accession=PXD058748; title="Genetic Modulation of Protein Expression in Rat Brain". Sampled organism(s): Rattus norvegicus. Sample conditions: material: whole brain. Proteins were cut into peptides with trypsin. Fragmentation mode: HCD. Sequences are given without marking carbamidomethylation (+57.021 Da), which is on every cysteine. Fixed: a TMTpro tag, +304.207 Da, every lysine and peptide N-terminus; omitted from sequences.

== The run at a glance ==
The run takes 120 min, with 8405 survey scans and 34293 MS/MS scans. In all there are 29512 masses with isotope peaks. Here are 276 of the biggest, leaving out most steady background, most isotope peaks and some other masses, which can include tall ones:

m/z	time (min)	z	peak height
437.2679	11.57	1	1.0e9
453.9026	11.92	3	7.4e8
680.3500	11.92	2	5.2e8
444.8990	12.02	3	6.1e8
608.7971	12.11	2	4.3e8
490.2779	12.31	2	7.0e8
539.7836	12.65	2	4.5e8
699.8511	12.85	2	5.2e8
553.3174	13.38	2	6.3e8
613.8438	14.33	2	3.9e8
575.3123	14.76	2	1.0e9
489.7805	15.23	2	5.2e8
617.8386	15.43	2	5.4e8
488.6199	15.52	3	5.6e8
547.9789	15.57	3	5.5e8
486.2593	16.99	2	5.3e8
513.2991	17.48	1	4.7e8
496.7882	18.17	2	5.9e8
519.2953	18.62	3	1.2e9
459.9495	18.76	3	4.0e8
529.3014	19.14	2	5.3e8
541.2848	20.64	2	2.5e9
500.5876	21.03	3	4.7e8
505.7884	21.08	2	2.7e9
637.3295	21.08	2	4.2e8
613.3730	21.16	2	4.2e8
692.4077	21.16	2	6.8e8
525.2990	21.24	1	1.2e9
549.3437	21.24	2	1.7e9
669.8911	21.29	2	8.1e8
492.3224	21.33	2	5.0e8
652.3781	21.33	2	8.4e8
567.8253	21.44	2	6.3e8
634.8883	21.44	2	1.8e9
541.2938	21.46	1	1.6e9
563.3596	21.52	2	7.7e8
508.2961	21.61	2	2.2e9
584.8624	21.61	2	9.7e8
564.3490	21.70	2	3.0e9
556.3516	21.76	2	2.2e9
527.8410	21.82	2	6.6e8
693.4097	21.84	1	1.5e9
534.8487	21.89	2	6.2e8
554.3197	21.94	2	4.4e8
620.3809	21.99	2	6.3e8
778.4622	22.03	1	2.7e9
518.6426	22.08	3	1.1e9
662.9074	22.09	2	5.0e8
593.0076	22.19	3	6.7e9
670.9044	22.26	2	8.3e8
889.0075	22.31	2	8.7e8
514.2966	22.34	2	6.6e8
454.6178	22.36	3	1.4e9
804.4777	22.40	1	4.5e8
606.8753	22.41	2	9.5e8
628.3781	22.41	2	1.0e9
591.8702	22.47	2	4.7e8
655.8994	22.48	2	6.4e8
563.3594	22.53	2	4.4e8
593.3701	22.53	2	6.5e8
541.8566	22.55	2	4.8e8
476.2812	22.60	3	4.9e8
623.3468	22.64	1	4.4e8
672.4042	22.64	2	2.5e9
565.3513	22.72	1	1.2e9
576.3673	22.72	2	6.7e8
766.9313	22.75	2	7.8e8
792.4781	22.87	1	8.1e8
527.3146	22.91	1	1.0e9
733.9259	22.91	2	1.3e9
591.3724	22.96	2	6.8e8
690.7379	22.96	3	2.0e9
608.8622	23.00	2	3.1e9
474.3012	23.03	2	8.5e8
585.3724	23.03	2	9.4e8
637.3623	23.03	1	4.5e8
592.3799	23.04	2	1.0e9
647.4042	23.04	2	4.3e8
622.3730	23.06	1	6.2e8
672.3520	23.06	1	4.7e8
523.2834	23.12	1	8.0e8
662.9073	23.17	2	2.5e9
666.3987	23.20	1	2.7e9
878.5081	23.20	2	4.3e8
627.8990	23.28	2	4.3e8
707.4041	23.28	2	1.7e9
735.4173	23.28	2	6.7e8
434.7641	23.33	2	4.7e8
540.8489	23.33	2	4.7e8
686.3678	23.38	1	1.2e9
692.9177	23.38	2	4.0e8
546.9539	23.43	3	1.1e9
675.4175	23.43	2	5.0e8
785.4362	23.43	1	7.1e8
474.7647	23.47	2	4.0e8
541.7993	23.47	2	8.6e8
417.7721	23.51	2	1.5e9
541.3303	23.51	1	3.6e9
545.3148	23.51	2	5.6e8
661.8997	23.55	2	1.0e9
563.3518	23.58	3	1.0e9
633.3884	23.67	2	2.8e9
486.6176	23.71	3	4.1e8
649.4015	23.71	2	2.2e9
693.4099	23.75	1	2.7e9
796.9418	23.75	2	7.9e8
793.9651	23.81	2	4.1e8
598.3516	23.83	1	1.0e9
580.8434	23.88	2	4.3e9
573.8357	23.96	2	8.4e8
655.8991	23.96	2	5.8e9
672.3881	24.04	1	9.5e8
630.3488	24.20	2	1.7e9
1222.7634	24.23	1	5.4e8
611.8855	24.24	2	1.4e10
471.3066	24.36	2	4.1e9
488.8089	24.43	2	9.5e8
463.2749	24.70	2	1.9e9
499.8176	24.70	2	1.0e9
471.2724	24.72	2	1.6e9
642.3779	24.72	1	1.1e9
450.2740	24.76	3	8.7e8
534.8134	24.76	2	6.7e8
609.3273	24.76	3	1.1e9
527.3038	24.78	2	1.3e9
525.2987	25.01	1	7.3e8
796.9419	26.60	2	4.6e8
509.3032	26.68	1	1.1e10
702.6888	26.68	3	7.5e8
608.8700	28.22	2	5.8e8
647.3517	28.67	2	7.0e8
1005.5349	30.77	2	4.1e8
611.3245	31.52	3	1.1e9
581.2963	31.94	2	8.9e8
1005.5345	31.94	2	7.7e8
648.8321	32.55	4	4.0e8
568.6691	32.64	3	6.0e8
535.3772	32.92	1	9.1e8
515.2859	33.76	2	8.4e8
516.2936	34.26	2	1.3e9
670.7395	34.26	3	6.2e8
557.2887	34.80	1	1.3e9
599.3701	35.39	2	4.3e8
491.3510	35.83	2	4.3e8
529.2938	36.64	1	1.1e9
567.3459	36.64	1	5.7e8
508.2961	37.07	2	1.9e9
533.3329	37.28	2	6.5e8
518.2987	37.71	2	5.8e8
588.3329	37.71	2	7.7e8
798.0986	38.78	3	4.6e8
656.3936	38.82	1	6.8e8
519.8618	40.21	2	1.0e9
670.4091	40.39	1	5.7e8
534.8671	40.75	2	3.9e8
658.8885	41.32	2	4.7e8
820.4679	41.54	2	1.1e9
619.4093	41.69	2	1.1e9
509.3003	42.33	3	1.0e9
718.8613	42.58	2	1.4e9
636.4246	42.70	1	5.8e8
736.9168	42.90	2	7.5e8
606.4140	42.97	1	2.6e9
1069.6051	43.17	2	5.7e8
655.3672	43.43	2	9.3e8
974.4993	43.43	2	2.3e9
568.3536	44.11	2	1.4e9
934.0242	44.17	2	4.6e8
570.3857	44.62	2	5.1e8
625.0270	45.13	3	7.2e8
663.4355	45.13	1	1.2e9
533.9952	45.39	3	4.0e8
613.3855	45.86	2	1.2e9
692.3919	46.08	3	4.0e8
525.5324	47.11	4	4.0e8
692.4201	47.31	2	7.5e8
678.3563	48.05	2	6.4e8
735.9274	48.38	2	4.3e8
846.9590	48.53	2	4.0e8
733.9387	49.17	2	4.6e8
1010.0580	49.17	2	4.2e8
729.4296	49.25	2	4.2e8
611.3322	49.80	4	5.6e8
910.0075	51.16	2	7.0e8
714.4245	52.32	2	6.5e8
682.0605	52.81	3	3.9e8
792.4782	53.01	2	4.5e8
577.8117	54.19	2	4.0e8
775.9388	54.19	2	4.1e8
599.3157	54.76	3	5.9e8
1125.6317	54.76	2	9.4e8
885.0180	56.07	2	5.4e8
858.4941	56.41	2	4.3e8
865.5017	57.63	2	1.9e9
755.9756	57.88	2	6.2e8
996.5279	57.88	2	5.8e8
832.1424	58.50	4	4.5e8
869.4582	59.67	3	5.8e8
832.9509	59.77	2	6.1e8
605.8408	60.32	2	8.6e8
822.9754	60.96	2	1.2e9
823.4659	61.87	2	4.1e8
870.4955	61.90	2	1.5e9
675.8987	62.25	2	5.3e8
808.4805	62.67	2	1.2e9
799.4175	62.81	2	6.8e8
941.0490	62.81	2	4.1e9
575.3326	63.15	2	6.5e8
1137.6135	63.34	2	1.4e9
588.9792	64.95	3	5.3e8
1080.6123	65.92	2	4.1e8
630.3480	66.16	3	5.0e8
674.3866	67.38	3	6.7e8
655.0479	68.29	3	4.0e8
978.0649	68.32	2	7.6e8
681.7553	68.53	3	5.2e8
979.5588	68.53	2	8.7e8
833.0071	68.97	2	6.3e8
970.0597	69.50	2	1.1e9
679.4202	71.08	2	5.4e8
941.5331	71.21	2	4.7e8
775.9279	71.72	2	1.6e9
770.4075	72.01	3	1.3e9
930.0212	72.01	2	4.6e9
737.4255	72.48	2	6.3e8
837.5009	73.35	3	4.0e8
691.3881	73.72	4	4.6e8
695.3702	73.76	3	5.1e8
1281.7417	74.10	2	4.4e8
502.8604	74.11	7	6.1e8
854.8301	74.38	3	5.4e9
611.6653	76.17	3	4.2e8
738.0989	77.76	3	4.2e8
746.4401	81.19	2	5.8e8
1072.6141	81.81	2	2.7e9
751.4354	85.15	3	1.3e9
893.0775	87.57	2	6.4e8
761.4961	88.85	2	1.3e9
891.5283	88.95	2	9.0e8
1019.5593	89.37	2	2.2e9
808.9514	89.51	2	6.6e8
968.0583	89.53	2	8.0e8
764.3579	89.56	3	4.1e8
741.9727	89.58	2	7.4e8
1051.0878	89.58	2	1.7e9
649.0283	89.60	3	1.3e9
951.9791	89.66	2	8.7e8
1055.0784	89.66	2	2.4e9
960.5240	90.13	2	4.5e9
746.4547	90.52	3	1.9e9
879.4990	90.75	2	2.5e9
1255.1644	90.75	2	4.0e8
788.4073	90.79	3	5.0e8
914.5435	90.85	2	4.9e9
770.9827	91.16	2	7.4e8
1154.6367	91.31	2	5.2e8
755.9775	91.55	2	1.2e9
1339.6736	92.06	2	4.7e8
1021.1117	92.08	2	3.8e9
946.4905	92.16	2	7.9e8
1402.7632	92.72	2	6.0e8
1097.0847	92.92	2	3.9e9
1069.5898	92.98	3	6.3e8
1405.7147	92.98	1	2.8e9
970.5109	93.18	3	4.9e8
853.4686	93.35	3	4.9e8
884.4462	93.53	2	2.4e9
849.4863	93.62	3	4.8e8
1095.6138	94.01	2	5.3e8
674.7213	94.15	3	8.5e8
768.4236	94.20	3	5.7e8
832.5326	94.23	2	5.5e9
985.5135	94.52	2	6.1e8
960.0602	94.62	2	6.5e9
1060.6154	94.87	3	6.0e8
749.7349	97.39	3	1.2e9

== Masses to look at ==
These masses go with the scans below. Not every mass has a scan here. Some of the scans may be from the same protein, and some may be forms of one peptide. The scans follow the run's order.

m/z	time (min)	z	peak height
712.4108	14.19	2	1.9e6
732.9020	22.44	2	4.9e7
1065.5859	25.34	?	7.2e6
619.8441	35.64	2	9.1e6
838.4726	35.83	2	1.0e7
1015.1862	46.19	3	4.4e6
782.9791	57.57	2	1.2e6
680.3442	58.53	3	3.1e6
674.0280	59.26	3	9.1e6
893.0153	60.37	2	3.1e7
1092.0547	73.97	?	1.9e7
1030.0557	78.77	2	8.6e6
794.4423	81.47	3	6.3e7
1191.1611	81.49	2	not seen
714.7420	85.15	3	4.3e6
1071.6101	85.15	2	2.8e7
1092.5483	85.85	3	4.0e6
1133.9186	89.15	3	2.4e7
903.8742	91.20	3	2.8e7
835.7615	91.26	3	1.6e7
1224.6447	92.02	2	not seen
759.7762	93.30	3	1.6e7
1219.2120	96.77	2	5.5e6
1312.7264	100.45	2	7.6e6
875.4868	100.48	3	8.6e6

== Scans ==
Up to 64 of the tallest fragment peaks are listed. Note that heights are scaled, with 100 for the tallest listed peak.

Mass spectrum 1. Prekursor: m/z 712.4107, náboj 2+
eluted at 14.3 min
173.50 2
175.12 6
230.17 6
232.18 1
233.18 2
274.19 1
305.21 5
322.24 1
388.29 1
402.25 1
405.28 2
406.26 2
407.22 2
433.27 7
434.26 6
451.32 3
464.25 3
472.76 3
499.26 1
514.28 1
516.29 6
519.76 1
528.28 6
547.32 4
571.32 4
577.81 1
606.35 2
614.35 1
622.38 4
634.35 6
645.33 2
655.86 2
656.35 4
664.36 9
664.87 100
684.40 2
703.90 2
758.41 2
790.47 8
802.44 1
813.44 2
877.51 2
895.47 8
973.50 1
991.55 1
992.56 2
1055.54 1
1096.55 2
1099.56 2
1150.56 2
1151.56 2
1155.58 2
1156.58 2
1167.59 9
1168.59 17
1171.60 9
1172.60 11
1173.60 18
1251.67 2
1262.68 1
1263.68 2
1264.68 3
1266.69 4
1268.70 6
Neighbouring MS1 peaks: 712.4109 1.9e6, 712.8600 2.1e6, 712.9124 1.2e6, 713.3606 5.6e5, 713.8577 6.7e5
Ions assigned: 451.32 y1; 622.38 y3; 790.47 y5; 877.51 y6; 991.55 y7; 433.27 b1; 547.32 b2; 634.35 b3; 802.44 b5; 973.50 b7; 405.28 a1; 606.35 a3; 703.90 precursor-NH3++; 305.21 tag ion
ID: QNSPAGNK (prob. 90%)
Source protein: Ataxin 2 (Atxn2, A0A8I5ZRB2)

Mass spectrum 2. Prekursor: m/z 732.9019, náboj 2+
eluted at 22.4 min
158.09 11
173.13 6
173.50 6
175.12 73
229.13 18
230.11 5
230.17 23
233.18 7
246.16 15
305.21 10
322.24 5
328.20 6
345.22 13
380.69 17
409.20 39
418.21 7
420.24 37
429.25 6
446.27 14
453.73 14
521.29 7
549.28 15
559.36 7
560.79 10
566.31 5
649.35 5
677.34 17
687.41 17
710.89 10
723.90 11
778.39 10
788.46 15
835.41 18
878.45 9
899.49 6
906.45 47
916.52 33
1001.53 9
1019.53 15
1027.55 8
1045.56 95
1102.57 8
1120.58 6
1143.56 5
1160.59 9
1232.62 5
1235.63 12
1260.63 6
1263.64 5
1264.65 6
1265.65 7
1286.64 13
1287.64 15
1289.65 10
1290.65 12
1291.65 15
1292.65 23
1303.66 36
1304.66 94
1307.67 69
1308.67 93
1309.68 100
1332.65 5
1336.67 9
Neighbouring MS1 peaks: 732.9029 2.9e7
Ions assigned: 175.12 y1; 246.16 y2; 345.22 y3; 446.27 y4; 559.36 y5; 687.41 y7; 788.46 y8; 916.52 y9; 1045.56 y10; 420.24 b1; 549.28 b2; 677.34 b3; 778.39 b4; 835.41 b5; 906.45 b6; 1019.53 b7; 1120.58 b8; 158.09 y1-NH3; 229.13 y2-NH3; 328.20 y3-NH3; 429.25 y4-NH3; 899.49 y9-NH3; 1027.55 y10-H2O; 1102.57 b8-H2O; 521.29 a2; 649.35 a3; 878.45 a6; 723.90 precursor-H2O++; 230.11 int. QT; 305.21 tag ion
ID: DEQTGAITVAR (prob. 99%)
Source protein: MAGUK p55 subfamily member 7 (Mpp7, Q5U2Y3)

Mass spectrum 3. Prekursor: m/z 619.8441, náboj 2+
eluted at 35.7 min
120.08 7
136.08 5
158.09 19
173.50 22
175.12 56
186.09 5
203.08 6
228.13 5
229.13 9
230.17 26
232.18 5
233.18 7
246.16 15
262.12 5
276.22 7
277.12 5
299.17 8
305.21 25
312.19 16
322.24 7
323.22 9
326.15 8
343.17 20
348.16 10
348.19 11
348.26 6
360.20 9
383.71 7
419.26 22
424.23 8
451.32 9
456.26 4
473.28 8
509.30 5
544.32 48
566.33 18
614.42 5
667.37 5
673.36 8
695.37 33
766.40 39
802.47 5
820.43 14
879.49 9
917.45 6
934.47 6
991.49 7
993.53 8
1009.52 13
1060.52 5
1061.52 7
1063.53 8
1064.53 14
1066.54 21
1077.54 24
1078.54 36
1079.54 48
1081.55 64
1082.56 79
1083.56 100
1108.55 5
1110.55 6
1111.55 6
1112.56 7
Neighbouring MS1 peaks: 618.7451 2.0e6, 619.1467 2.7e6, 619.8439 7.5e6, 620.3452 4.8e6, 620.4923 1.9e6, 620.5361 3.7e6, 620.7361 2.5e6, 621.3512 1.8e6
Ions assigned: 175.12 y1; 246.16 y2; 360.20 y3; 473.28 y4; 544.32 y5; 673.36 y6; 820.43 y7; 419.26 b1; 566.33 b2; 695.37 b3; 766.40 b4; 879.49 b5; 993.53 b6; 158.09 y1-NH3; 229.13 y2-NH3; 343.17 y3-NH3; 456.26 y4-NH3; 667.37 a3; 299.17 int. ALN; 348.16 int. FEA; 120.08 imm(F); 305.21 tag ion
ID: NFEALNAR (prob. 99%)
Source protein: Chromodomain-helicase-DNA-binding protein 4 (Chd4, E9PU01)

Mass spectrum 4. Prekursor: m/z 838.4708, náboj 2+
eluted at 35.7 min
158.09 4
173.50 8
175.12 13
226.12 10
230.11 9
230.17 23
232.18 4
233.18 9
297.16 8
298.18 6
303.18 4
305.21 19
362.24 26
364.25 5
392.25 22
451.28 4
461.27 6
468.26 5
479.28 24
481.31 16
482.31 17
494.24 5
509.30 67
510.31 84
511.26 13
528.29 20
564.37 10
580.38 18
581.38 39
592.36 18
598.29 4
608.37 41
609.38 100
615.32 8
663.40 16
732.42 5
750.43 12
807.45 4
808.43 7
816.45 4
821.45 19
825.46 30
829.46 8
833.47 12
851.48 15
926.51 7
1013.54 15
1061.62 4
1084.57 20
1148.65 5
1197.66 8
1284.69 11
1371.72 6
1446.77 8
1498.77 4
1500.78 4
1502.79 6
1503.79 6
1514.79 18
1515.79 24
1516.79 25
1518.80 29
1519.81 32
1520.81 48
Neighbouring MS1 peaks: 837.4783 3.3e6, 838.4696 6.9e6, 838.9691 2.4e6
Ions assigned: 175.12 y1; 303.18 y3; 528.29 y5; 615.32 y6; 825.46 y8; 926.51 y9; 1013.54 y10; 1084.57 y11; 1197.66 y12; 1284.69 y13; 392.25 b1; 479.28 b2; 592.36 b3; 663.40 b4; 750.43 b5; 851.48 b6; 1061.62 b8; 1148.65 b9; 158.09 y1-NH3; 511.26 y5-NH3; 598.29 y6-NH3; 807.45 y8-H2O; 808.43 y8-NH3; 461.27 b2-H2O; 732.42 b5-H2O; 833.47 b6-H2O; 364.25 a1; 451.28 a2; 564.37 a3; 829.46 precursor-H2O++; 297.16 int. PQA; 298.18 int. PLS; 305.21 tag ion
ID: SSIASTPLSPQAGR (prob. 99%)
Source protein: Enhancer trap locus 4 (Etl4, A0A8I6GEH8)

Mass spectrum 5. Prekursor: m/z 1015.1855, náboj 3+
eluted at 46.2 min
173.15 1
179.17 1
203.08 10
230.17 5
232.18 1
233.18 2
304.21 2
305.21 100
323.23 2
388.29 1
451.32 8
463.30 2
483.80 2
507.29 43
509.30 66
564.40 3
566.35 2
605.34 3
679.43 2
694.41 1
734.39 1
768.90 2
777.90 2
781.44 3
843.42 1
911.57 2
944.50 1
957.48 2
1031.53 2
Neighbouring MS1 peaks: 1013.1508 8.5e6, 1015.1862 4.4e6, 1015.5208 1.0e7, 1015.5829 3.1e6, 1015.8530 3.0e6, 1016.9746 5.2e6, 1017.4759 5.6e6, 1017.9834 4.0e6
Ions assigned: 451.32 y1; 566.35 y2; 694.41 y3; 781.44 y4; 944.50 y5; 1031.53 y6; 483.80 b3++; 605.34 b5++; 734.39 b8++; 777.90 b9++; 843.42 b10++; 957.48 b12++; 768.90 b9-H2O++; 305.21 tag ion
ID: KNDQDGNSSMIDVSYSQDK (prob. 90%)
Source protein: Vacuolar protein sorting 13 homolog C (Vps13c, A0A8I5ZMR7)

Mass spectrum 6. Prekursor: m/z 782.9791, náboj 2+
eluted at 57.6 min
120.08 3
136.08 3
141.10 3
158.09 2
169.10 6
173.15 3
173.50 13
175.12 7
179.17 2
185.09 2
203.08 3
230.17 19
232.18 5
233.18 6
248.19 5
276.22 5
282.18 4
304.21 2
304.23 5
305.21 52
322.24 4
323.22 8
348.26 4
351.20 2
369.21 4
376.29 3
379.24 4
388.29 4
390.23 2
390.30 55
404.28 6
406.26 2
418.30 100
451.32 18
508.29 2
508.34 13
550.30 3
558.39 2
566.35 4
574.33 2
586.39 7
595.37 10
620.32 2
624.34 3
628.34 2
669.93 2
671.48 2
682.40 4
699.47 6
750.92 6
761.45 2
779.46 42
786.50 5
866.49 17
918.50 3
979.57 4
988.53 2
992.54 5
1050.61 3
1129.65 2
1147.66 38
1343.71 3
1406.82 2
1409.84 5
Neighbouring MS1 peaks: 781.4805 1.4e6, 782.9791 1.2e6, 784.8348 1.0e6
Ions assigned: 451.32 y1; 508.34 y2; 595.37 y3; 682.40 y4; 779.46 y5; 390.23 y5++; 866.49 y6; 979.57 y7; 1050.61 y8; 1147.66 y9; 574.33 y9++; 418.30 b1; 586.39 b3; 699.47 b4; 786.50 b5; 761.45 y5-H2O; 1129.65 y9-H2O; 390.30 a1; 558.39 a3; 671.48 a4; 141.10 int. PA-CO; 169.10 int. PA; 185.09 int. SP; 282.18 int. PAL; 369.21 int. PALS; 305.21 tag ion
ID: IPALSPSSGK (prob. 99%)
Source protein: Enhancer trap locus 4 (Etl4, A0A8I6GEH8)

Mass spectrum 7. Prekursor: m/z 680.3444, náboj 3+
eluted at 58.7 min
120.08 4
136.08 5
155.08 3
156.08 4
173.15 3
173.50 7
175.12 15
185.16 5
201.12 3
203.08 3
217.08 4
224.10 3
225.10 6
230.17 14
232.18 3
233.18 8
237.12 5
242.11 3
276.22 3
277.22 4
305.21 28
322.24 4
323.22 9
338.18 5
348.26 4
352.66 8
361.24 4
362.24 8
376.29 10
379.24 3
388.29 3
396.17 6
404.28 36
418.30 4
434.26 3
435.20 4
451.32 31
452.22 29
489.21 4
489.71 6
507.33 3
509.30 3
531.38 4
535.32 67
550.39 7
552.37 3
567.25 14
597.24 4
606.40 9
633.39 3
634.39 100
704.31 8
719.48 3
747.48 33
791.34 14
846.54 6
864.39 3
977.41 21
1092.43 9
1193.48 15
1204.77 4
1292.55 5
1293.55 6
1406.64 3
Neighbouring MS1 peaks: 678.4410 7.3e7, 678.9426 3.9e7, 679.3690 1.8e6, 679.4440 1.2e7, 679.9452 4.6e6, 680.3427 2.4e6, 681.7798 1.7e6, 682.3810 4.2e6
Ions assigned: 175.12 y1; 338.18 y2; 452.22 y3; 567.25 y4; 704.31 y5; 352.66 y5++; 791.34 y6; 396.17 y6++; 977.41 y8; 489.21 y8++; 1092.43 y9; 1193.48 y10; 597.24 y10++; 1292.55 y11; 404.28 b1; 535.32 b2; 634.39 b3; 747.48 b4; 846.54 b5; 435.20 y3-NH3; 376.29 a1; 507.33 a2; 606.40 a3; 719.48 a4; 201.12 int. VT; 217.08 int. TD; 225.10 int. SH; 136.08 imm(Y); 305.21 tag ion; 1293.55 y11 isotope
ID: VMVIVTDGESHDNYR (prob. 99%)
Source protein: Integrin alpha-1 (Itga1, P18614)

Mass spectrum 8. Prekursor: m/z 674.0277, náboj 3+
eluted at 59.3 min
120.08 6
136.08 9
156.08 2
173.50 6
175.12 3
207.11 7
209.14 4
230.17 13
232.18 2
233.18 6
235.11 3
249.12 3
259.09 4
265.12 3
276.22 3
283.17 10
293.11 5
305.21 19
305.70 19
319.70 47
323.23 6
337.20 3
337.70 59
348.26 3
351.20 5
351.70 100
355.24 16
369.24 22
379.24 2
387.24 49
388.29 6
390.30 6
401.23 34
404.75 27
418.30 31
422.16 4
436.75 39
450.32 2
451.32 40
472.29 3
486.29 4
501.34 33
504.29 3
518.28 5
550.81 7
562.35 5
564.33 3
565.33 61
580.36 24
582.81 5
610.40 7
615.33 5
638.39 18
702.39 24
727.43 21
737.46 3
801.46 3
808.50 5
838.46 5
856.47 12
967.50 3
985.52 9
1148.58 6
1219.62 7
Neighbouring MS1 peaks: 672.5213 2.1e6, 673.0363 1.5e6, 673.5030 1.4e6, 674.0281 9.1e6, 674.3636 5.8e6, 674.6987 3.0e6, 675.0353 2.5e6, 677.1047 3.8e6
Ions assigned: 451.32 y1; 580.36 y2; 727.43 y3; 856.47 y4; 985.52 y5; 1148.58 y6; 1219.62 y7; 418.30 b1; 565.33 b2; 702.39 b3; 351.70 b3++; 801.46 b4; 401.23 b4++; 436.75 b5++; 518.28 b6++; 582.81 b7++; 562.35 y2-H2O; 838.46 y4-H2O; 967.50 y5-H2O; 501.34 b2-CH4SO; 638.39 b3-CH4SO; 737.46 b4-CH4SO; 808.50 b5-CH4SO; 390.30 a1; 207.11 int. AY-CO; 235.11 int. AY; 259.09 int. EE; 265.12 int. YE-CO; 293.11 int. YE; 422.16 int. YEE; 120.08 imm(F); 136.08 imm(Y); 305.21 tag ion
ID: LM[+15.9949]HVAYEEFEK (prob. 99%)
Source protein: Cytoplasmic dynein 1 heavy chain 1 (Dync1h1, P38650)

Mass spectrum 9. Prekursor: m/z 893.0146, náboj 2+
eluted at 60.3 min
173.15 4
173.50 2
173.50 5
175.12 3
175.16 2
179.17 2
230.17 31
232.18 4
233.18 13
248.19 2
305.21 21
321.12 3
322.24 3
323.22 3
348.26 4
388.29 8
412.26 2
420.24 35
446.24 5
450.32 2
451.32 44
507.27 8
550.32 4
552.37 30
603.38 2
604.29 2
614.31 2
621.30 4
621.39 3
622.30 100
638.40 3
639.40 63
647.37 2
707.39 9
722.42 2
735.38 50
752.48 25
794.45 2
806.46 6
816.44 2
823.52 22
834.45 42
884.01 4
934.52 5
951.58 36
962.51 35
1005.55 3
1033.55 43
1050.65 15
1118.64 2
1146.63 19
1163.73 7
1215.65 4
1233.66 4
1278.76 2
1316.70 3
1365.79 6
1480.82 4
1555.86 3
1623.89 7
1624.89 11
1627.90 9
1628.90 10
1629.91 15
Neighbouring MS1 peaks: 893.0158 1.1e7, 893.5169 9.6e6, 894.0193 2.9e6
Ions assigned: 451.32 y1; 552.37 y2; 639.40 y3; 752.48 y4; 823.52 y5; 951.58 y7; 1050.65 y8; 1163.73 y9; 1278.76 y10; 1365.79 y11; 420.24 b1; 507.27 b2; 622.30 b3; 735.38 b4; 834.45 b5; 962.51 b7; 1033.55 b8; 1146.63 b9; 1233.66 b10; 621.39 y3-H2O; 604.29 b3-H2O; 816.44 b5-H2O; 1215.65 b10-H2O; 1316.70 b11-H2O; 707.39 a4; 806.46 a5; 934.52 a7; 1005.55 a8; 1118.64 a9; 884.01 precursor-H2O++; 305.21 tag ion
ID: DSDIVGAAISTK (prob. 99%)
Source protein: XK-related protein 7 (Xkr7, Q5GH56)

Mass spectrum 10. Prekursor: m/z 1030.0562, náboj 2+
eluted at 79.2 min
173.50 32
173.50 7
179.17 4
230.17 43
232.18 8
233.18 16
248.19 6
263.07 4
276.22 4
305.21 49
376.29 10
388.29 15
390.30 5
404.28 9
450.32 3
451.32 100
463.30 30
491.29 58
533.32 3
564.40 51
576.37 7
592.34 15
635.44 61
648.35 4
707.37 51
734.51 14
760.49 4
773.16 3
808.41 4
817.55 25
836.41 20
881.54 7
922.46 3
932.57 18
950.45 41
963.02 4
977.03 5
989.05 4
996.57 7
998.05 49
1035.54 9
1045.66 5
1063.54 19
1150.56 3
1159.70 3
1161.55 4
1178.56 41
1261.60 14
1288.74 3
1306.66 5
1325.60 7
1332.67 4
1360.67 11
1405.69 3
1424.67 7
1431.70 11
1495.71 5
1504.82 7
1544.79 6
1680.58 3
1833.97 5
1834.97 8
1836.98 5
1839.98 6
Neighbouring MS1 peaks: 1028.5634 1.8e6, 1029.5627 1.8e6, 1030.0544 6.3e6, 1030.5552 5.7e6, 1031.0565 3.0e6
Ions assigned: 451.32 y1; 564.40 y2; 635.44 y3; 734.51 y4; 881.54 y5; 996.57 y6; 491.29 b1; 592.34 b2; 707.37 b3; 836.41 b4; 950.45 b5; 1063.54 b6; 1178.56 b7; 1325.60 b8; 1424.67 b9; 1495.71 b10; 817.55 y5-CH4SO; 932.57 y6-CH4SO; 1045.66 y7-CH4SO; 1159.70 y8-CH4SO; 1288.74 y9-CH4SO; 1504.82 y11-CH4SO; 1261.60 b8-CH4SO; 1360.67 b9-CH4SO; 1431.70 b10-CH4SO; 1544.79 b11-CH4SO; 463.30 a1; 808.41 a4; 922.46 a5; 1035.54 a6; 1150.56 a7; 998.05 precursor-CH4SO++; 263.07 int. DM[+15.9949]; 305.21 tag ion
ID: WTDENIDM[+15.9949]VALK (prob. 99%)
Source protein: Cytoplasmic dynein 1 heavy chain 1 (Dync1h1, P38650)

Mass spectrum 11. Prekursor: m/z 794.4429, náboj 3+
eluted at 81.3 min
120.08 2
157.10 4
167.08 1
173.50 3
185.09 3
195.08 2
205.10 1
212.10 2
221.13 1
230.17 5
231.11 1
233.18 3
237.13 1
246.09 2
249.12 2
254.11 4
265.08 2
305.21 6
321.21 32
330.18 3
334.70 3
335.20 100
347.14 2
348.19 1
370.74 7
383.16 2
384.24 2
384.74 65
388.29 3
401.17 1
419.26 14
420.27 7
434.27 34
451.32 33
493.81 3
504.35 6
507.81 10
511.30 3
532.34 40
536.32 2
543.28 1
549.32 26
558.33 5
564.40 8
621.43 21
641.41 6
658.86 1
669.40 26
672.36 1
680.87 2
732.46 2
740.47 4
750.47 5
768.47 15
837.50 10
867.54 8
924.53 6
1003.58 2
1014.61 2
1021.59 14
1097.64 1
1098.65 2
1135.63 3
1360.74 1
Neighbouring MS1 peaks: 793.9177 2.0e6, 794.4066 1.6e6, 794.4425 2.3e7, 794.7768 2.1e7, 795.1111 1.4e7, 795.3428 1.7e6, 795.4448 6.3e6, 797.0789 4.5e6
Ions assigned: 451.32 y1; 564.40 y2; 621.43 y3; 750.47 y4; 837.50 y5; 924.53 y6; 1021.59 y7; 511.30 y7++; 1135.63 y8; 419.26 b1; 532.34 b2; 669.40 b3; 335.20 b3++; 768.47 b4; 384.74 b4++; 867.54 b5; 434.27 b5++; 1014.61 b6; 507.81 b6++; 558.33 b7++; 1360.74 b9; 680.87 b9++; 732.46 y4-H2O; 1003.58 y7-H2O; 1097.64 b7-H2O; 549.32 b7-H2O++; 672.36 b9-NH3++; 504.35 a2; 641.41 a3; 740.47 a4; 157.10 int. PS-CO; 167.08 int. PS-H2O; 185.09 int. PS; 212.10 int. NP; 221.13 int. FT-CO; 231.11 int. FT-H2O; 237.13 int. HV; 246.09 int. MN; 249.12 int. FT; 330.18 int. VFT-H2O; 347.14 int. TMN; 348.19 int. VFT; 401.17 int. PSSE; 120.08 imm(F); 305.21 tag ion; 1098.65 b7-H2O isotope
ID: NLHVVFTMNPSSEGLK (prob. 99%)
Source protein: Cytoplasmic dynein 1 heavy chain 1 (Dync1h1, P38650)

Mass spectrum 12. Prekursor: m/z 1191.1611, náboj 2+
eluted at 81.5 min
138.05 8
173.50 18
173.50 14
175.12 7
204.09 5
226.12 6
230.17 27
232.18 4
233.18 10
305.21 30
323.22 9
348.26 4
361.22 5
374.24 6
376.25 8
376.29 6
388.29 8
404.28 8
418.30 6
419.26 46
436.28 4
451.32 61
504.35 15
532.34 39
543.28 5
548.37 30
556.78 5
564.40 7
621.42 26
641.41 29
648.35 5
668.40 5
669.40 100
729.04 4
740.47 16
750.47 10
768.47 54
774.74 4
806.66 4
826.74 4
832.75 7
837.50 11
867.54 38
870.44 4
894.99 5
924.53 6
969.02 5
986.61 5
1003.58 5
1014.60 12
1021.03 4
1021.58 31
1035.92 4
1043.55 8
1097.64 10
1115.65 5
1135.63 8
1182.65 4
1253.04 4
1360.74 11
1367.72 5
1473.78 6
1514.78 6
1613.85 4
The same neutral mass as scan 11, at another charge and at about the same time. Shared peaks include that scan's y1, y2, y3, y4, y5, y6, y7 and y8.
Ions assigned: 451.32 y1; 564.40 y2; 621.42 y3; 750.47 y4; 837.50 y5; 924.53 y6; 1021.58 y7; 1135.63 y8; 1367.72 y10; 1514.78 y11; 1613.85 y12; 419.26 b1; 532.34 b2; 669.40 b3; 768.47 b4; 867.54 b5; 1014.60 b6; 1115.65 b7; 1360.74 b9; 1003.58 y7-H2O; 1097.64 b7-H2O; 504.35 a2; 641.41 a3; 740.47 a4; 986.61 a6; 1182.65 precursor-NH3++; 305.21 tag ion
ID: NLHVVFTMNPSSEGLK (prob. 99%)
Source protein: Cytoplasmic dynein 1 heavy chain 1 (Dync1h1, P38650)

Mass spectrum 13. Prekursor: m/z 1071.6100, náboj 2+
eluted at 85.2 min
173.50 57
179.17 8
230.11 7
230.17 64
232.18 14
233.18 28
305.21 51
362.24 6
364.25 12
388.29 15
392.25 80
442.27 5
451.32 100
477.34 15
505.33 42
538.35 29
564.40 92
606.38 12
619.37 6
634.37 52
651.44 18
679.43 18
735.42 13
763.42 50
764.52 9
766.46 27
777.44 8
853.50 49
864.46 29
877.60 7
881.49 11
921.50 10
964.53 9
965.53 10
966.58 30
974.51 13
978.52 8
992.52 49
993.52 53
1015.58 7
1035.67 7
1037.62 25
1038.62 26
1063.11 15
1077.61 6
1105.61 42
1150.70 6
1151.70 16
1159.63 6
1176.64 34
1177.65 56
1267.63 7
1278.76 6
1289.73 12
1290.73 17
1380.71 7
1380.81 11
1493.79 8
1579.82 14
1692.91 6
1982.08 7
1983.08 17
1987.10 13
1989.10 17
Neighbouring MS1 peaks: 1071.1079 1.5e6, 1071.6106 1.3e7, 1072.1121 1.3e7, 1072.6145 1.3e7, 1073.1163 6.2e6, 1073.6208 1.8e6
Ions assigned: 451.32 y1; 564.40 y2; 679.43 y3; 766.46 y4; 853.50 y5; 966.58 y6; 1037.62 y7; 1150.70 y8; 1278.76 y9; 392.25 b1; 505.33 b2; 634.37 b3; 763.42 b4; 864.46 b5; 992.52 b6; 1105.61 b7; 1176.64 b8; 1289.73 b9; 974.51 b6-H2O; 364.25 a1; 477.34 a2; 606.38 a3; 735.42 a4; 964.53 a6; 1077.61 a7; 230.11 int. TQ; 305.21 tag ion; 965.53 a6 isotope; 993.52 b6 isotope; 1038.62 y7 isotope; 1290.73 b9 isotope
ID: SLEETQLALSSDLK (prob. 99%)
Source protein: Cytoskeleton-associated protein 4 (Ckap4, D3ZH41)

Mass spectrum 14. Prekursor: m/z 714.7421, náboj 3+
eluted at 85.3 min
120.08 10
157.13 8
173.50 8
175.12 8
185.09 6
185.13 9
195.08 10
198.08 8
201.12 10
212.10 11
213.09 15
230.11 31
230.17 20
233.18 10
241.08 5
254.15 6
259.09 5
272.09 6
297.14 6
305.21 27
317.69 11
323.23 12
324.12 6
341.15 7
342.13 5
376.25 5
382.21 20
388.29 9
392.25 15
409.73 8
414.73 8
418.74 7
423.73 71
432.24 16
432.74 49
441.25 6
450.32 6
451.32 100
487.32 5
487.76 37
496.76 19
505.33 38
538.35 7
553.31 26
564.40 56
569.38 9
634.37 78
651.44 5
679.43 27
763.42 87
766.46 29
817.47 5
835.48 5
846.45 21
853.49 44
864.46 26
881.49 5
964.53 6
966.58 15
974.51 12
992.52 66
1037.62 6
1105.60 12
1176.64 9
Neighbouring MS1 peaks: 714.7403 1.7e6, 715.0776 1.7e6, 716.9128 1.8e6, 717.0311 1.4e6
Same neutral mass as scan 13, in a different charge state and at about the same time. Shared peaks include that scan's b8, y1, y2, y3, y4, y5, y6 and y7.
Ions assigned: 451.32 y1; 564.40 y2; 679.43 y3; 766.46 y4; 853.49 y5; 966.58 y6; 1037.62 y7; 392.25 b1; 505.33 b2; 634.37 b3; 763.42 b4; 864.46 b5; 992.52 b6; 1105.60 b7; 1176.64 b8; 835.48 y5-H2O; 418.74 y5-NH3++; 487.32 b2-H2O; 846.45 b5-H2O; 974.51 b6-H2O; 964.53 a6; 157.13 int. LA-CO; 185.13 int. LA; 201.12 int. LS; 212.10 int. TQ-H2O; 230.11 int. TQ; 241.08 int. EE-H2O; 259.09 int. EE; 305.21 tag ion
ID: SLEETQLALSSDLK (prob. 99%)
Source protein: Cytoskeleton-associated protein 4 (Ckap4, D3ZH41)

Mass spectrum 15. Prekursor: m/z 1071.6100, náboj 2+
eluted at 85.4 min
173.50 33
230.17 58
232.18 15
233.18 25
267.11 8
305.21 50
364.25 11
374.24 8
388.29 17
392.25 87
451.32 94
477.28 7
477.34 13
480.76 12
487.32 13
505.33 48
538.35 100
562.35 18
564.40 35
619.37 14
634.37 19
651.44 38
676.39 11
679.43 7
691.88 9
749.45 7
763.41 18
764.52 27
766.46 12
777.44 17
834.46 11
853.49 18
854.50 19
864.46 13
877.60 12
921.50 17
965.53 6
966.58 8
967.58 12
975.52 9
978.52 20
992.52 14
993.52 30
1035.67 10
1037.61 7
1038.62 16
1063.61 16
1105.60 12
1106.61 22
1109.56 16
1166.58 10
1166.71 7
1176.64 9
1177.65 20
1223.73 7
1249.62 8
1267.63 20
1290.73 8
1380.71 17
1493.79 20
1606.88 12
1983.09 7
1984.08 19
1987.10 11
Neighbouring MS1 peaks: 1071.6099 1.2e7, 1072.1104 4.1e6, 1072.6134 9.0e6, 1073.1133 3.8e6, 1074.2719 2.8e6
The same precursor as scan 13 and at about the same time. Recurring here: scan 13's b8, y1, y2, y3, y4, y5, y6 and y7.
Ions assigned: 451.32 y1; 564.40 y2; 679.43 y3; 766.46 y4; 853.49 y5; 966.58 y6; 1037.61 y7; 392.25 b1; 505.33 b2; 634.37 b3; 763.41 b4; 864.46 b5; 992.52 b6; 1105.60 b7; 1176.64 b8; 487.32 b2-H2O; 364.25 a1; 477.34 a2; 305.21 tag ion; 854.50 y5 isotope
ID: SLEETQLALSSDLK (prob. 99%)
Source protein: Cytoskeleton-associated protein 4 (Ckap4, D3ZH41)

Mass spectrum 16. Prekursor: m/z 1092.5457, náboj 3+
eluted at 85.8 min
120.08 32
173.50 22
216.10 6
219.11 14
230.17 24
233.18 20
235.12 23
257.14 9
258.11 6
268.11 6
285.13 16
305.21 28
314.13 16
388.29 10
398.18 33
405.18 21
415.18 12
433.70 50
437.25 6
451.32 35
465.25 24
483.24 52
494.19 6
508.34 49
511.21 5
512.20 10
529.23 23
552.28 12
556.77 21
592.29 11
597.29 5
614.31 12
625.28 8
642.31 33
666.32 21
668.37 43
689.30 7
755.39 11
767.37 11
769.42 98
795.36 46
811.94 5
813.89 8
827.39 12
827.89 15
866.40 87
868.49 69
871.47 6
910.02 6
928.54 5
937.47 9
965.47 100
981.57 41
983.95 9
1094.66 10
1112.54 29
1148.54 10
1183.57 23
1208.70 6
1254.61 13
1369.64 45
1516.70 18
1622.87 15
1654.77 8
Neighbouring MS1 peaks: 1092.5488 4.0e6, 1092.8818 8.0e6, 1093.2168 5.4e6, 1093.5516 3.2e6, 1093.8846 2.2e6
Ions assigned: 451.32 y1; 508.34 y2; 668.37 y3; 769.42 y4; 868.49 y5; 981.57 y6; 1094.66 y7; 1208.70 y8; 1622.87 y12; 811.94 y12++; 465.25 b1; 552.28 b2; 666.32 b3; 795.36 b4; 866.40 b5; 965.47 b6; 1112.54 b7; 1183.57 b8; 1254.61 b9; 1369.64 b10; 1516.70 b11; 827.39 b12++; 983.95 b15++; 871.47 y13-H2O++; 437.25 a1; 767.37 a4; 937.47 a6; 216.10 int. TN; 219.11 int. FA; 235.12 int. HP; 257.14 int. FH-CO; 258.11 int. AAD; 285.13 int. FH; 314.13 int. PTD; 405.18 int. FAAD; 415.18 int. PTDT; 483.24 int. FHPT; 529.23 int. PTDTN; 642.31 int. PTDTNI; 120.08 imm(F); 305.21 tag ion; 827.89 b12++ isotope
ID: CSNEAVFAADFHPTDTNIIVTCGK (prob. 99%)
Source protein: Echinoderm microtubule-associated protein-like 1 (Eml1, Q4V8C3)

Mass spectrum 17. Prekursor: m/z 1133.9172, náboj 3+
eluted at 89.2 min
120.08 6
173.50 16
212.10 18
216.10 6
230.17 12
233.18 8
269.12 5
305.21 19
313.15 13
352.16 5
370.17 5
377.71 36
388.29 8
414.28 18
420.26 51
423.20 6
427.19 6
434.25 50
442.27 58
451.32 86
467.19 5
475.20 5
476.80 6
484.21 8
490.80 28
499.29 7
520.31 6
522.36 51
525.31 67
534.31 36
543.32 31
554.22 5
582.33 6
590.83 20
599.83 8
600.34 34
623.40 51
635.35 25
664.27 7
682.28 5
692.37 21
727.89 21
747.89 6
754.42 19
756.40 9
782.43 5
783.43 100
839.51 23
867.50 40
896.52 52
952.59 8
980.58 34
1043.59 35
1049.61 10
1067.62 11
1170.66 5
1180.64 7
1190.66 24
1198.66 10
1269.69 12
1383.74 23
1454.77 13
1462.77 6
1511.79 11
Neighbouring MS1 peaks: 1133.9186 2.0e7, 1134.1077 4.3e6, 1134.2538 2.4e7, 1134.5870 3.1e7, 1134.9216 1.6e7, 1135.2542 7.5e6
Ions assigned: 451.32 y1; 522.36 y2; 623.40 y3; 783.43 y4; 896.52 y5; 1043.59 y6; 1190.66 y7; 1462.77 y10; 442.27 b1; 543.32 b2; 600.34 b3; 754.42 b5; 377.71 b5++; 867.50 b6; 434.25 b6++; 980.58 b7; 490.80 b7++; 1067.62 b8; 534.31 b8++; 1198.66 b9; 599.83 b9++; 1269.69 b10; 635.35 b10++; 1383.74 b11; 692.37 b11++; 1454.77 b12; 727.89 b12++; 1511.79 b13; 756.40 b13++; 525.31 b2-H2O; 582.33 b3-H2O; 1049.61 b8-H2O; 1180.64 b9-H2O; 590.83 b9-H2O++; 747.89 b13-NH3++; 414.28 a1; 839.51 a6; 952.59 a7; 1170.66 a9; 212.10 int. PN; 216.10 int. NT; 269.12 int. GPN; 313.15 int. PNT; 370.17 int. GPNT; 423.20 int. QFF; 427.19 int. PNTN; 484.21 int. PNTNG; 120.08 imm(F); 305.21 tag ion
ID: HTGPGILSMANAGPNTNGSQFFICTAK (prob. 99%)
Source protein: Peptidyl-prolyl cis-trans isomerase A (Ppia, P10111)

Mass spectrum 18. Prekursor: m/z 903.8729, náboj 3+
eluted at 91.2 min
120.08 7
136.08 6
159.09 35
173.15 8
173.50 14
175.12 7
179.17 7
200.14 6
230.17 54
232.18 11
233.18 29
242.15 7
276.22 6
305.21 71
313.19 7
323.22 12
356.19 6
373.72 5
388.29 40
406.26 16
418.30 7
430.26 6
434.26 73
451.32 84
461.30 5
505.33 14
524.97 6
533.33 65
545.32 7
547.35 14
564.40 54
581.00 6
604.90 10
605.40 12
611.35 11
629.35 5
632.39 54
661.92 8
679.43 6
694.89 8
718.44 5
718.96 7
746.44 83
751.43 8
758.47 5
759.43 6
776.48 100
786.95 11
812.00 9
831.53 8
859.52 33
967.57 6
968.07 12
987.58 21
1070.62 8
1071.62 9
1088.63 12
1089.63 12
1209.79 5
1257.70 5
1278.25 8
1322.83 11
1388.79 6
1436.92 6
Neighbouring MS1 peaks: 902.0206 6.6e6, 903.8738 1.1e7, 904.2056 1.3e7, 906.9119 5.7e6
Ions assigned: 451.32 y1; 564.40 y2; 679.43 y3; 776.48 y4; 604.90 y5++; 1322.83 y6; 661.92 y6++; 434.26 b1; 533.33 b2; 632.39 b3; 746.44 b4; 859.52 b5; 987.58 b6; 1088.63 b7; 967.57 b11++; 758.47 y4-H2O; 1070.62 b7-H2O; 406.26 a1; 505.33 a2; 718.44 a4; 831.53 a5; 242.15 int. IQ; 313.19 int. VVN; 356.19 int. NIQ; 547.35 int. NK; 759.43 int. NKPD; 159.09 imm(W); 305.21 tag ion; 605.40 y5++ isotope; 968.07 b11++ isotope; 1071.62 b7-H2O isotope; 1089.63 b7 isotope
ID: EVVNIQTWINKPDIK (prob. 99%)
Source protein: TBC1 domain family member 23 (Tbc1d23, D4AAH9)

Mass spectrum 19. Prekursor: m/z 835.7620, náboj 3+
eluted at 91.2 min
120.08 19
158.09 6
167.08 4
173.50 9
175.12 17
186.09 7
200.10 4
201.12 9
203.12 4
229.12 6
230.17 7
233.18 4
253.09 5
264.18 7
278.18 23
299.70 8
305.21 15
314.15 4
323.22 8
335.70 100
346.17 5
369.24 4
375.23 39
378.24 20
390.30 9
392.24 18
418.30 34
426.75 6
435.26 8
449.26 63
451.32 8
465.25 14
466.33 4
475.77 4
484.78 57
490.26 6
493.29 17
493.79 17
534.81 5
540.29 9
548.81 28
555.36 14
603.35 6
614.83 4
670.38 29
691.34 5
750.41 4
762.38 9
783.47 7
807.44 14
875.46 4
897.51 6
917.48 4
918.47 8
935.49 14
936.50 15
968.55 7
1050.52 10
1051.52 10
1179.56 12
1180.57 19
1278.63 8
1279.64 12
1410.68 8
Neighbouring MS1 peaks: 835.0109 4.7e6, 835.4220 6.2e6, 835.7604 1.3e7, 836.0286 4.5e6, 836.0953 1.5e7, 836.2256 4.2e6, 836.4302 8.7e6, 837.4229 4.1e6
Ions assigned: 175.12 y1; 375.23 y3; 490.26 y4; 603.35 y5; 750.41 y6; 807.44 y7; 935.49 y8; 1050.52 y9; 1179.56 y10; 1278.63 y11; 418.30 b1; 555.36 b2; 278.18 b2++; 670.38 b3; 335.70 b3++; 783.47 b4; 392.24 b4++; 897.51 b5; 449.26 b5++; 968.55 b6; 484.78 b6++; 548.81 b7++; 158.09 y1-NH3; 917.48 y8-H2O; 918.47 y8-NH3; 475.77 b6-H2O++; 540.29 b7-NH3++; 390.30 a1; 186.09 int. NA; 200.10 int. AQ; 201.12 int. SL; 229.12 int. DI; 253.09 int. HD; 314.15 int. NAQ; 120.08 imm(F); 305.21 tag ion; 936.50 y8 isotope; 1051.52 y9 isotope
ID: LHDINAQMVEDQGFLDSLR (prob. 99%)
Source protein: AP-2 complex subunit beta (Ap2b1, P62944)

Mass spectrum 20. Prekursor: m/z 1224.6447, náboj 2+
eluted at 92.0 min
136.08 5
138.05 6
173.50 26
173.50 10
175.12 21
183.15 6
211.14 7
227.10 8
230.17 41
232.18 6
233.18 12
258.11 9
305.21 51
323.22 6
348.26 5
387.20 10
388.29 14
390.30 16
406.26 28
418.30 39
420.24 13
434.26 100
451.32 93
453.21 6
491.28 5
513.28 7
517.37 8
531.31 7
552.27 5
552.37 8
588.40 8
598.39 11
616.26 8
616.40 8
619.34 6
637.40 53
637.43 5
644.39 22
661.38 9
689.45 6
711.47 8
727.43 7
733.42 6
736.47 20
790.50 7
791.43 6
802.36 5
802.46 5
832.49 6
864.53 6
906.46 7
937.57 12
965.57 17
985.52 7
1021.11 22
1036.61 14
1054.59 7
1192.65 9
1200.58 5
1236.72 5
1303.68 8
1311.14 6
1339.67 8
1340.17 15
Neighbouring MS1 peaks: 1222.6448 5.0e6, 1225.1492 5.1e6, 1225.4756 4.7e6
Ions assigned: 451.32 y1; 637.40 y2; 736.47 y3; 864.53 y4; 965.57 y5; 1036.61 y6; 1236.72 y8; 434.26 b1; 531.31 b2; 644.39 b3; 791.43 b4; 727.43 b4-CH4SO; 985.52 b6-CH4SO; 406.26 a1; 616.40 a3; 1192.65 precursor-CH4SO++; 183.15 int. PL-CO; 211.14 int. PL; 616.26 int. PLM[+15.9949]EE; 136.08 imm(Y); 305.21 tag ion
ID: EPLM[+15.9949]EEYSIATQVWK (prob. 90%)
Source protein: AMP deaminase 2 (Ampd2, Q02356)

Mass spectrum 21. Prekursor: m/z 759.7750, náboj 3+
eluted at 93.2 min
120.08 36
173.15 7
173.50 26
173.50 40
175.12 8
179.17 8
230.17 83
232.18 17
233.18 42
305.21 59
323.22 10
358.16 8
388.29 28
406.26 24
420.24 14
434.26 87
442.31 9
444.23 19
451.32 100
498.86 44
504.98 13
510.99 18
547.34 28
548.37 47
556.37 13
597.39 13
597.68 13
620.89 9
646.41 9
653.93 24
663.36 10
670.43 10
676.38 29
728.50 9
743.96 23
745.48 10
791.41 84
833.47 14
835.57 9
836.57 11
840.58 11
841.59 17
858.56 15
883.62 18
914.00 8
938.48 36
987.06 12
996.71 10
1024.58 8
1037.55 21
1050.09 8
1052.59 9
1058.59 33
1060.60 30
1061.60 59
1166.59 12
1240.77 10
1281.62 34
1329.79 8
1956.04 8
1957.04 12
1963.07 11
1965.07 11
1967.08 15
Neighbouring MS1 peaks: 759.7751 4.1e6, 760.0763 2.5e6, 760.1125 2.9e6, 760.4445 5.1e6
Ions assigned: 451.32 y1; 883.62 y2; 442.31 y2++; 996.71 y3; 498.86 y3++; 556.37 y4++; 1240.77 y5; 620.89 y5++; 670.43 y6++; 743.96 y7++; 434.26 b1; 547.34 b2; 676.38 b3; 791.41 b4; 938.48 b5; 1037.55 b6; 1166.59 b7; 1281.62 b8; 914.00 b10++; 406.26 a1; 358.16 int. LED; 120.08 imm(F); 305.21 tag ion
ID: ELEDFVEDLKK (prob. 99%)
Source protein: Enhancer trap locus 4 (Etl4, A0A8I6GEH8)

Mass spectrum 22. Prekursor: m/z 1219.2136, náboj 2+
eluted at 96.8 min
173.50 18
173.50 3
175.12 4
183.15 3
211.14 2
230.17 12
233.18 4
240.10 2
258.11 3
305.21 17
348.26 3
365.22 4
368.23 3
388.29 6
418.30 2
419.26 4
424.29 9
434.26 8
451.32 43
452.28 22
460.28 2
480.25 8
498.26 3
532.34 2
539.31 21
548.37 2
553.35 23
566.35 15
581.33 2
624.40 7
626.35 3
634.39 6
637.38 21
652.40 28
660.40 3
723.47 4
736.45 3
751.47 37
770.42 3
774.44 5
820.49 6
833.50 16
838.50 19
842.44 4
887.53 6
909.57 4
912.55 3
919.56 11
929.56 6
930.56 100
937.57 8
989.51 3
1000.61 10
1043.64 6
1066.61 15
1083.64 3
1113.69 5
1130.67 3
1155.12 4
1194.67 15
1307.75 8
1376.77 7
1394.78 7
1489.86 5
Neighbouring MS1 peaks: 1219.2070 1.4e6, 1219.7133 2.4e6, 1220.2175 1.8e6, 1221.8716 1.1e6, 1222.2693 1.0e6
Ions assigned: 451.32 y1; 566.35 y2; 637.38 y3; 736.45 y4; 833.50 y5; 930.56 y6; 1043.64 y7; 1130.67 y8; 452.28 b1; 539.31 b2; 652.40 b3; 751.47 b4; 838.50 b5; 937.57 b6; 1066.61 b7; 1194.67 b8; 1307.75 b9; 1394.78 b10; 912.55 y6-H2O; 634.39 b3-H2O; 820.49 b5-H2O; 919.56 b6-H2O; 1376.77 b10-H2O; 1489.86 b11-H2O; 424.29 a1; 624.40 a3; 723.47 a4; 909.57 a6; 183.15 int. LP-CO; 211.14 int. LP; 240.10 int. EQ-H2O; 258.11 int. EQ; 365.22 int. PPVA; 480.25 int. PPVAD; 305.21 tag ion
ID: FSLVSVEQLSLPPVADK (prob. 99%)
Source protein: Vacuolar protein sorting 13 homolog C (Vps13c, A0A8I5ZMR7)

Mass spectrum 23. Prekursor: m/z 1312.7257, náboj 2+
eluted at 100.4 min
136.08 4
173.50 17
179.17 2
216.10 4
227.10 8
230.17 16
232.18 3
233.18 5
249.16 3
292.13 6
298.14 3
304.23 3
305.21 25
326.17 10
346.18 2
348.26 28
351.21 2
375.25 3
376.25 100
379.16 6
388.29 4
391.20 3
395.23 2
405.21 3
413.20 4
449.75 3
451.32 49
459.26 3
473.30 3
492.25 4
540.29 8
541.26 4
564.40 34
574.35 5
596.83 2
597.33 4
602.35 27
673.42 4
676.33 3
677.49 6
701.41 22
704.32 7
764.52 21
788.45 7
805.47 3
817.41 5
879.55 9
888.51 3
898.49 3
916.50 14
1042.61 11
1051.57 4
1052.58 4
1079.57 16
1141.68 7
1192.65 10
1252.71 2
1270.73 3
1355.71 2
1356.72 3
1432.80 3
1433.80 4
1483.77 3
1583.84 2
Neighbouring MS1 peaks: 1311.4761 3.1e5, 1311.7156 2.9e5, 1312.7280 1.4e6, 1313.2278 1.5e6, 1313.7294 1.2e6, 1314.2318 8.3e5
Ions assigned: 451.32 y1; 564.40 y2; 677.49 y3; 764.52 y4; 879.55 y5; 1042.61 y6; 1141.68 y7; 1432.80 y9; 376.25 b1; 473.30 b2; 602.35 b3; 701.41 b4; 788.45 b5; 916.50 b6; 1079.57 b7; 1192.65 b8; 1355.71 b9; 1483.77 b10; 1252.71 y8-NH3; 898.49 b6-H2O; 348.26 a1; 574.35 a3; 673.42 a4; 888.51 a6; 1051.57 a7; 216.10 int. SQ; 227.10 int. PE; 292.13 int. QY; 326.17 int. PEV; 379.16 int. SQY; 391.20 int. YQV; 405.21 int. QYI; 413.20 int. PEVS; 492.25 int. SQYI; 541.26 int. PEVSQ; 704.32 int. PEVSQY; 136.08 imm(Y); 305.21 tag ion; 1052.58 a7 isotope; 1356.72 b9 isotope; 1433.80 y9 isotope
ID: APEVSQYIYQVYDSILK (prob. 99%)
Source protein: AP-2 complex subunit beta (Ap2b1, P62944)

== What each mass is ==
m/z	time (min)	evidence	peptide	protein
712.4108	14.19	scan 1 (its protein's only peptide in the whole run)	QNSPAGNK	Atxn2 (rests on one peptide)
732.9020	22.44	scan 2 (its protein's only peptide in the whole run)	DEQTGAITVAR	Mpp7 (rests on one peptide)
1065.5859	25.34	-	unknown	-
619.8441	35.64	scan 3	NFEALNAR	Chd4
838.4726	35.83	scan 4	SSIASTPLSPQAGR	Etl4
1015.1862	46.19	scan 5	KNDQDGNSSMIDVSYSQDK	Vps13c
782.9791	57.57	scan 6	IPALSPSSGK	Etl4
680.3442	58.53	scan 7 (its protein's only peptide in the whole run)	VMVIVTDGESHDNYR	Itga1 (rests on one peptide)
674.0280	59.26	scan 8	LM[+15.9949]HVAYEEFEK	Dync1h1
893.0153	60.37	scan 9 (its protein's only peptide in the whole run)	DSDIVGAAISTK	Xkr7 (rests on one peptide)
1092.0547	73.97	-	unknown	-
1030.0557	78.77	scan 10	WTDENIDM[+15.9949]VALK	Dync1h1
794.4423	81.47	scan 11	NLHVVFTMNPSSEGLK	Dync1h1
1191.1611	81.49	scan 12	NLHVVFTMNPSSEGLK	Dync1h1
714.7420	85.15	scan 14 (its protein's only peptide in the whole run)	SLEETQLALSSDLK	Ckap4 (rests on one peptide)
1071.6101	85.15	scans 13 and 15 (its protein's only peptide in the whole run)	SLEETQLALSSDLK	Ckap4 (rests on one peptide)
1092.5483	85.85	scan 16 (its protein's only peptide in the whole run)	CSNEAVFAADFHPTDTNIIVTCGK	Eml1 (rests on one peptide)
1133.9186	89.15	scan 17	HTGPGILSMANAGPNTNGSQFFICTAK	Ppia
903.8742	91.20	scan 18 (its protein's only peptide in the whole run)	EVVNIQTWINKPDIK	Tbc1d23 (rests on one peptide)
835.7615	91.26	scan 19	LHDINAQMVEDQGFLDSLR	Ap2b1
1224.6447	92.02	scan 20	EPLM[+15.9949]EEYSIATQVWK	Ampd2
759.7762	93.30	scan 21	ELEDFVEDLKK	Etl4
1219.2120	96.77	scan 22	FSLVSVEQLSLPPVADK	Vps13c
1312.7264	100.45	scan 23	APEVSQYIYQVYDSILK	Ap2b1
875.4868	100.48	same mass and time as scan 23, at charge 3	APEVSQYIYQVYDSILK	Ap2b1

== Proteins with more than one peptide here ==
- Scans 4, 6 and 21: 3 peptides of Enhancer trap locus 4 (Etl4, A0A8I6GEH8). These scans cover residues 779-789, 1851-1860 and 1882-1895 of its 1992 residues.
- Scans 5 and 22: 2 peptides of Vacuolar protein sorting 13 homolog C (Vps13c, A0A8I5ZMR7). These scans cover residues 1764-1780 and 1990-2008 of its 3718 residues.
- Scans 8, 10, 11 and 12: 3 peptides of Cytoplasmic dynein 1 heavy chain 1 (Dync1h1, P38650). These scans cover residues 399-409, 2843-2854 and 3059-3074 of its 4644 residues.
- Scans 19 and 23: 2 peptides of AP-2 complex subunit beta (Ap2b1, P62944). These scans cover residues 148-166 and 920-936 of its 937 residues.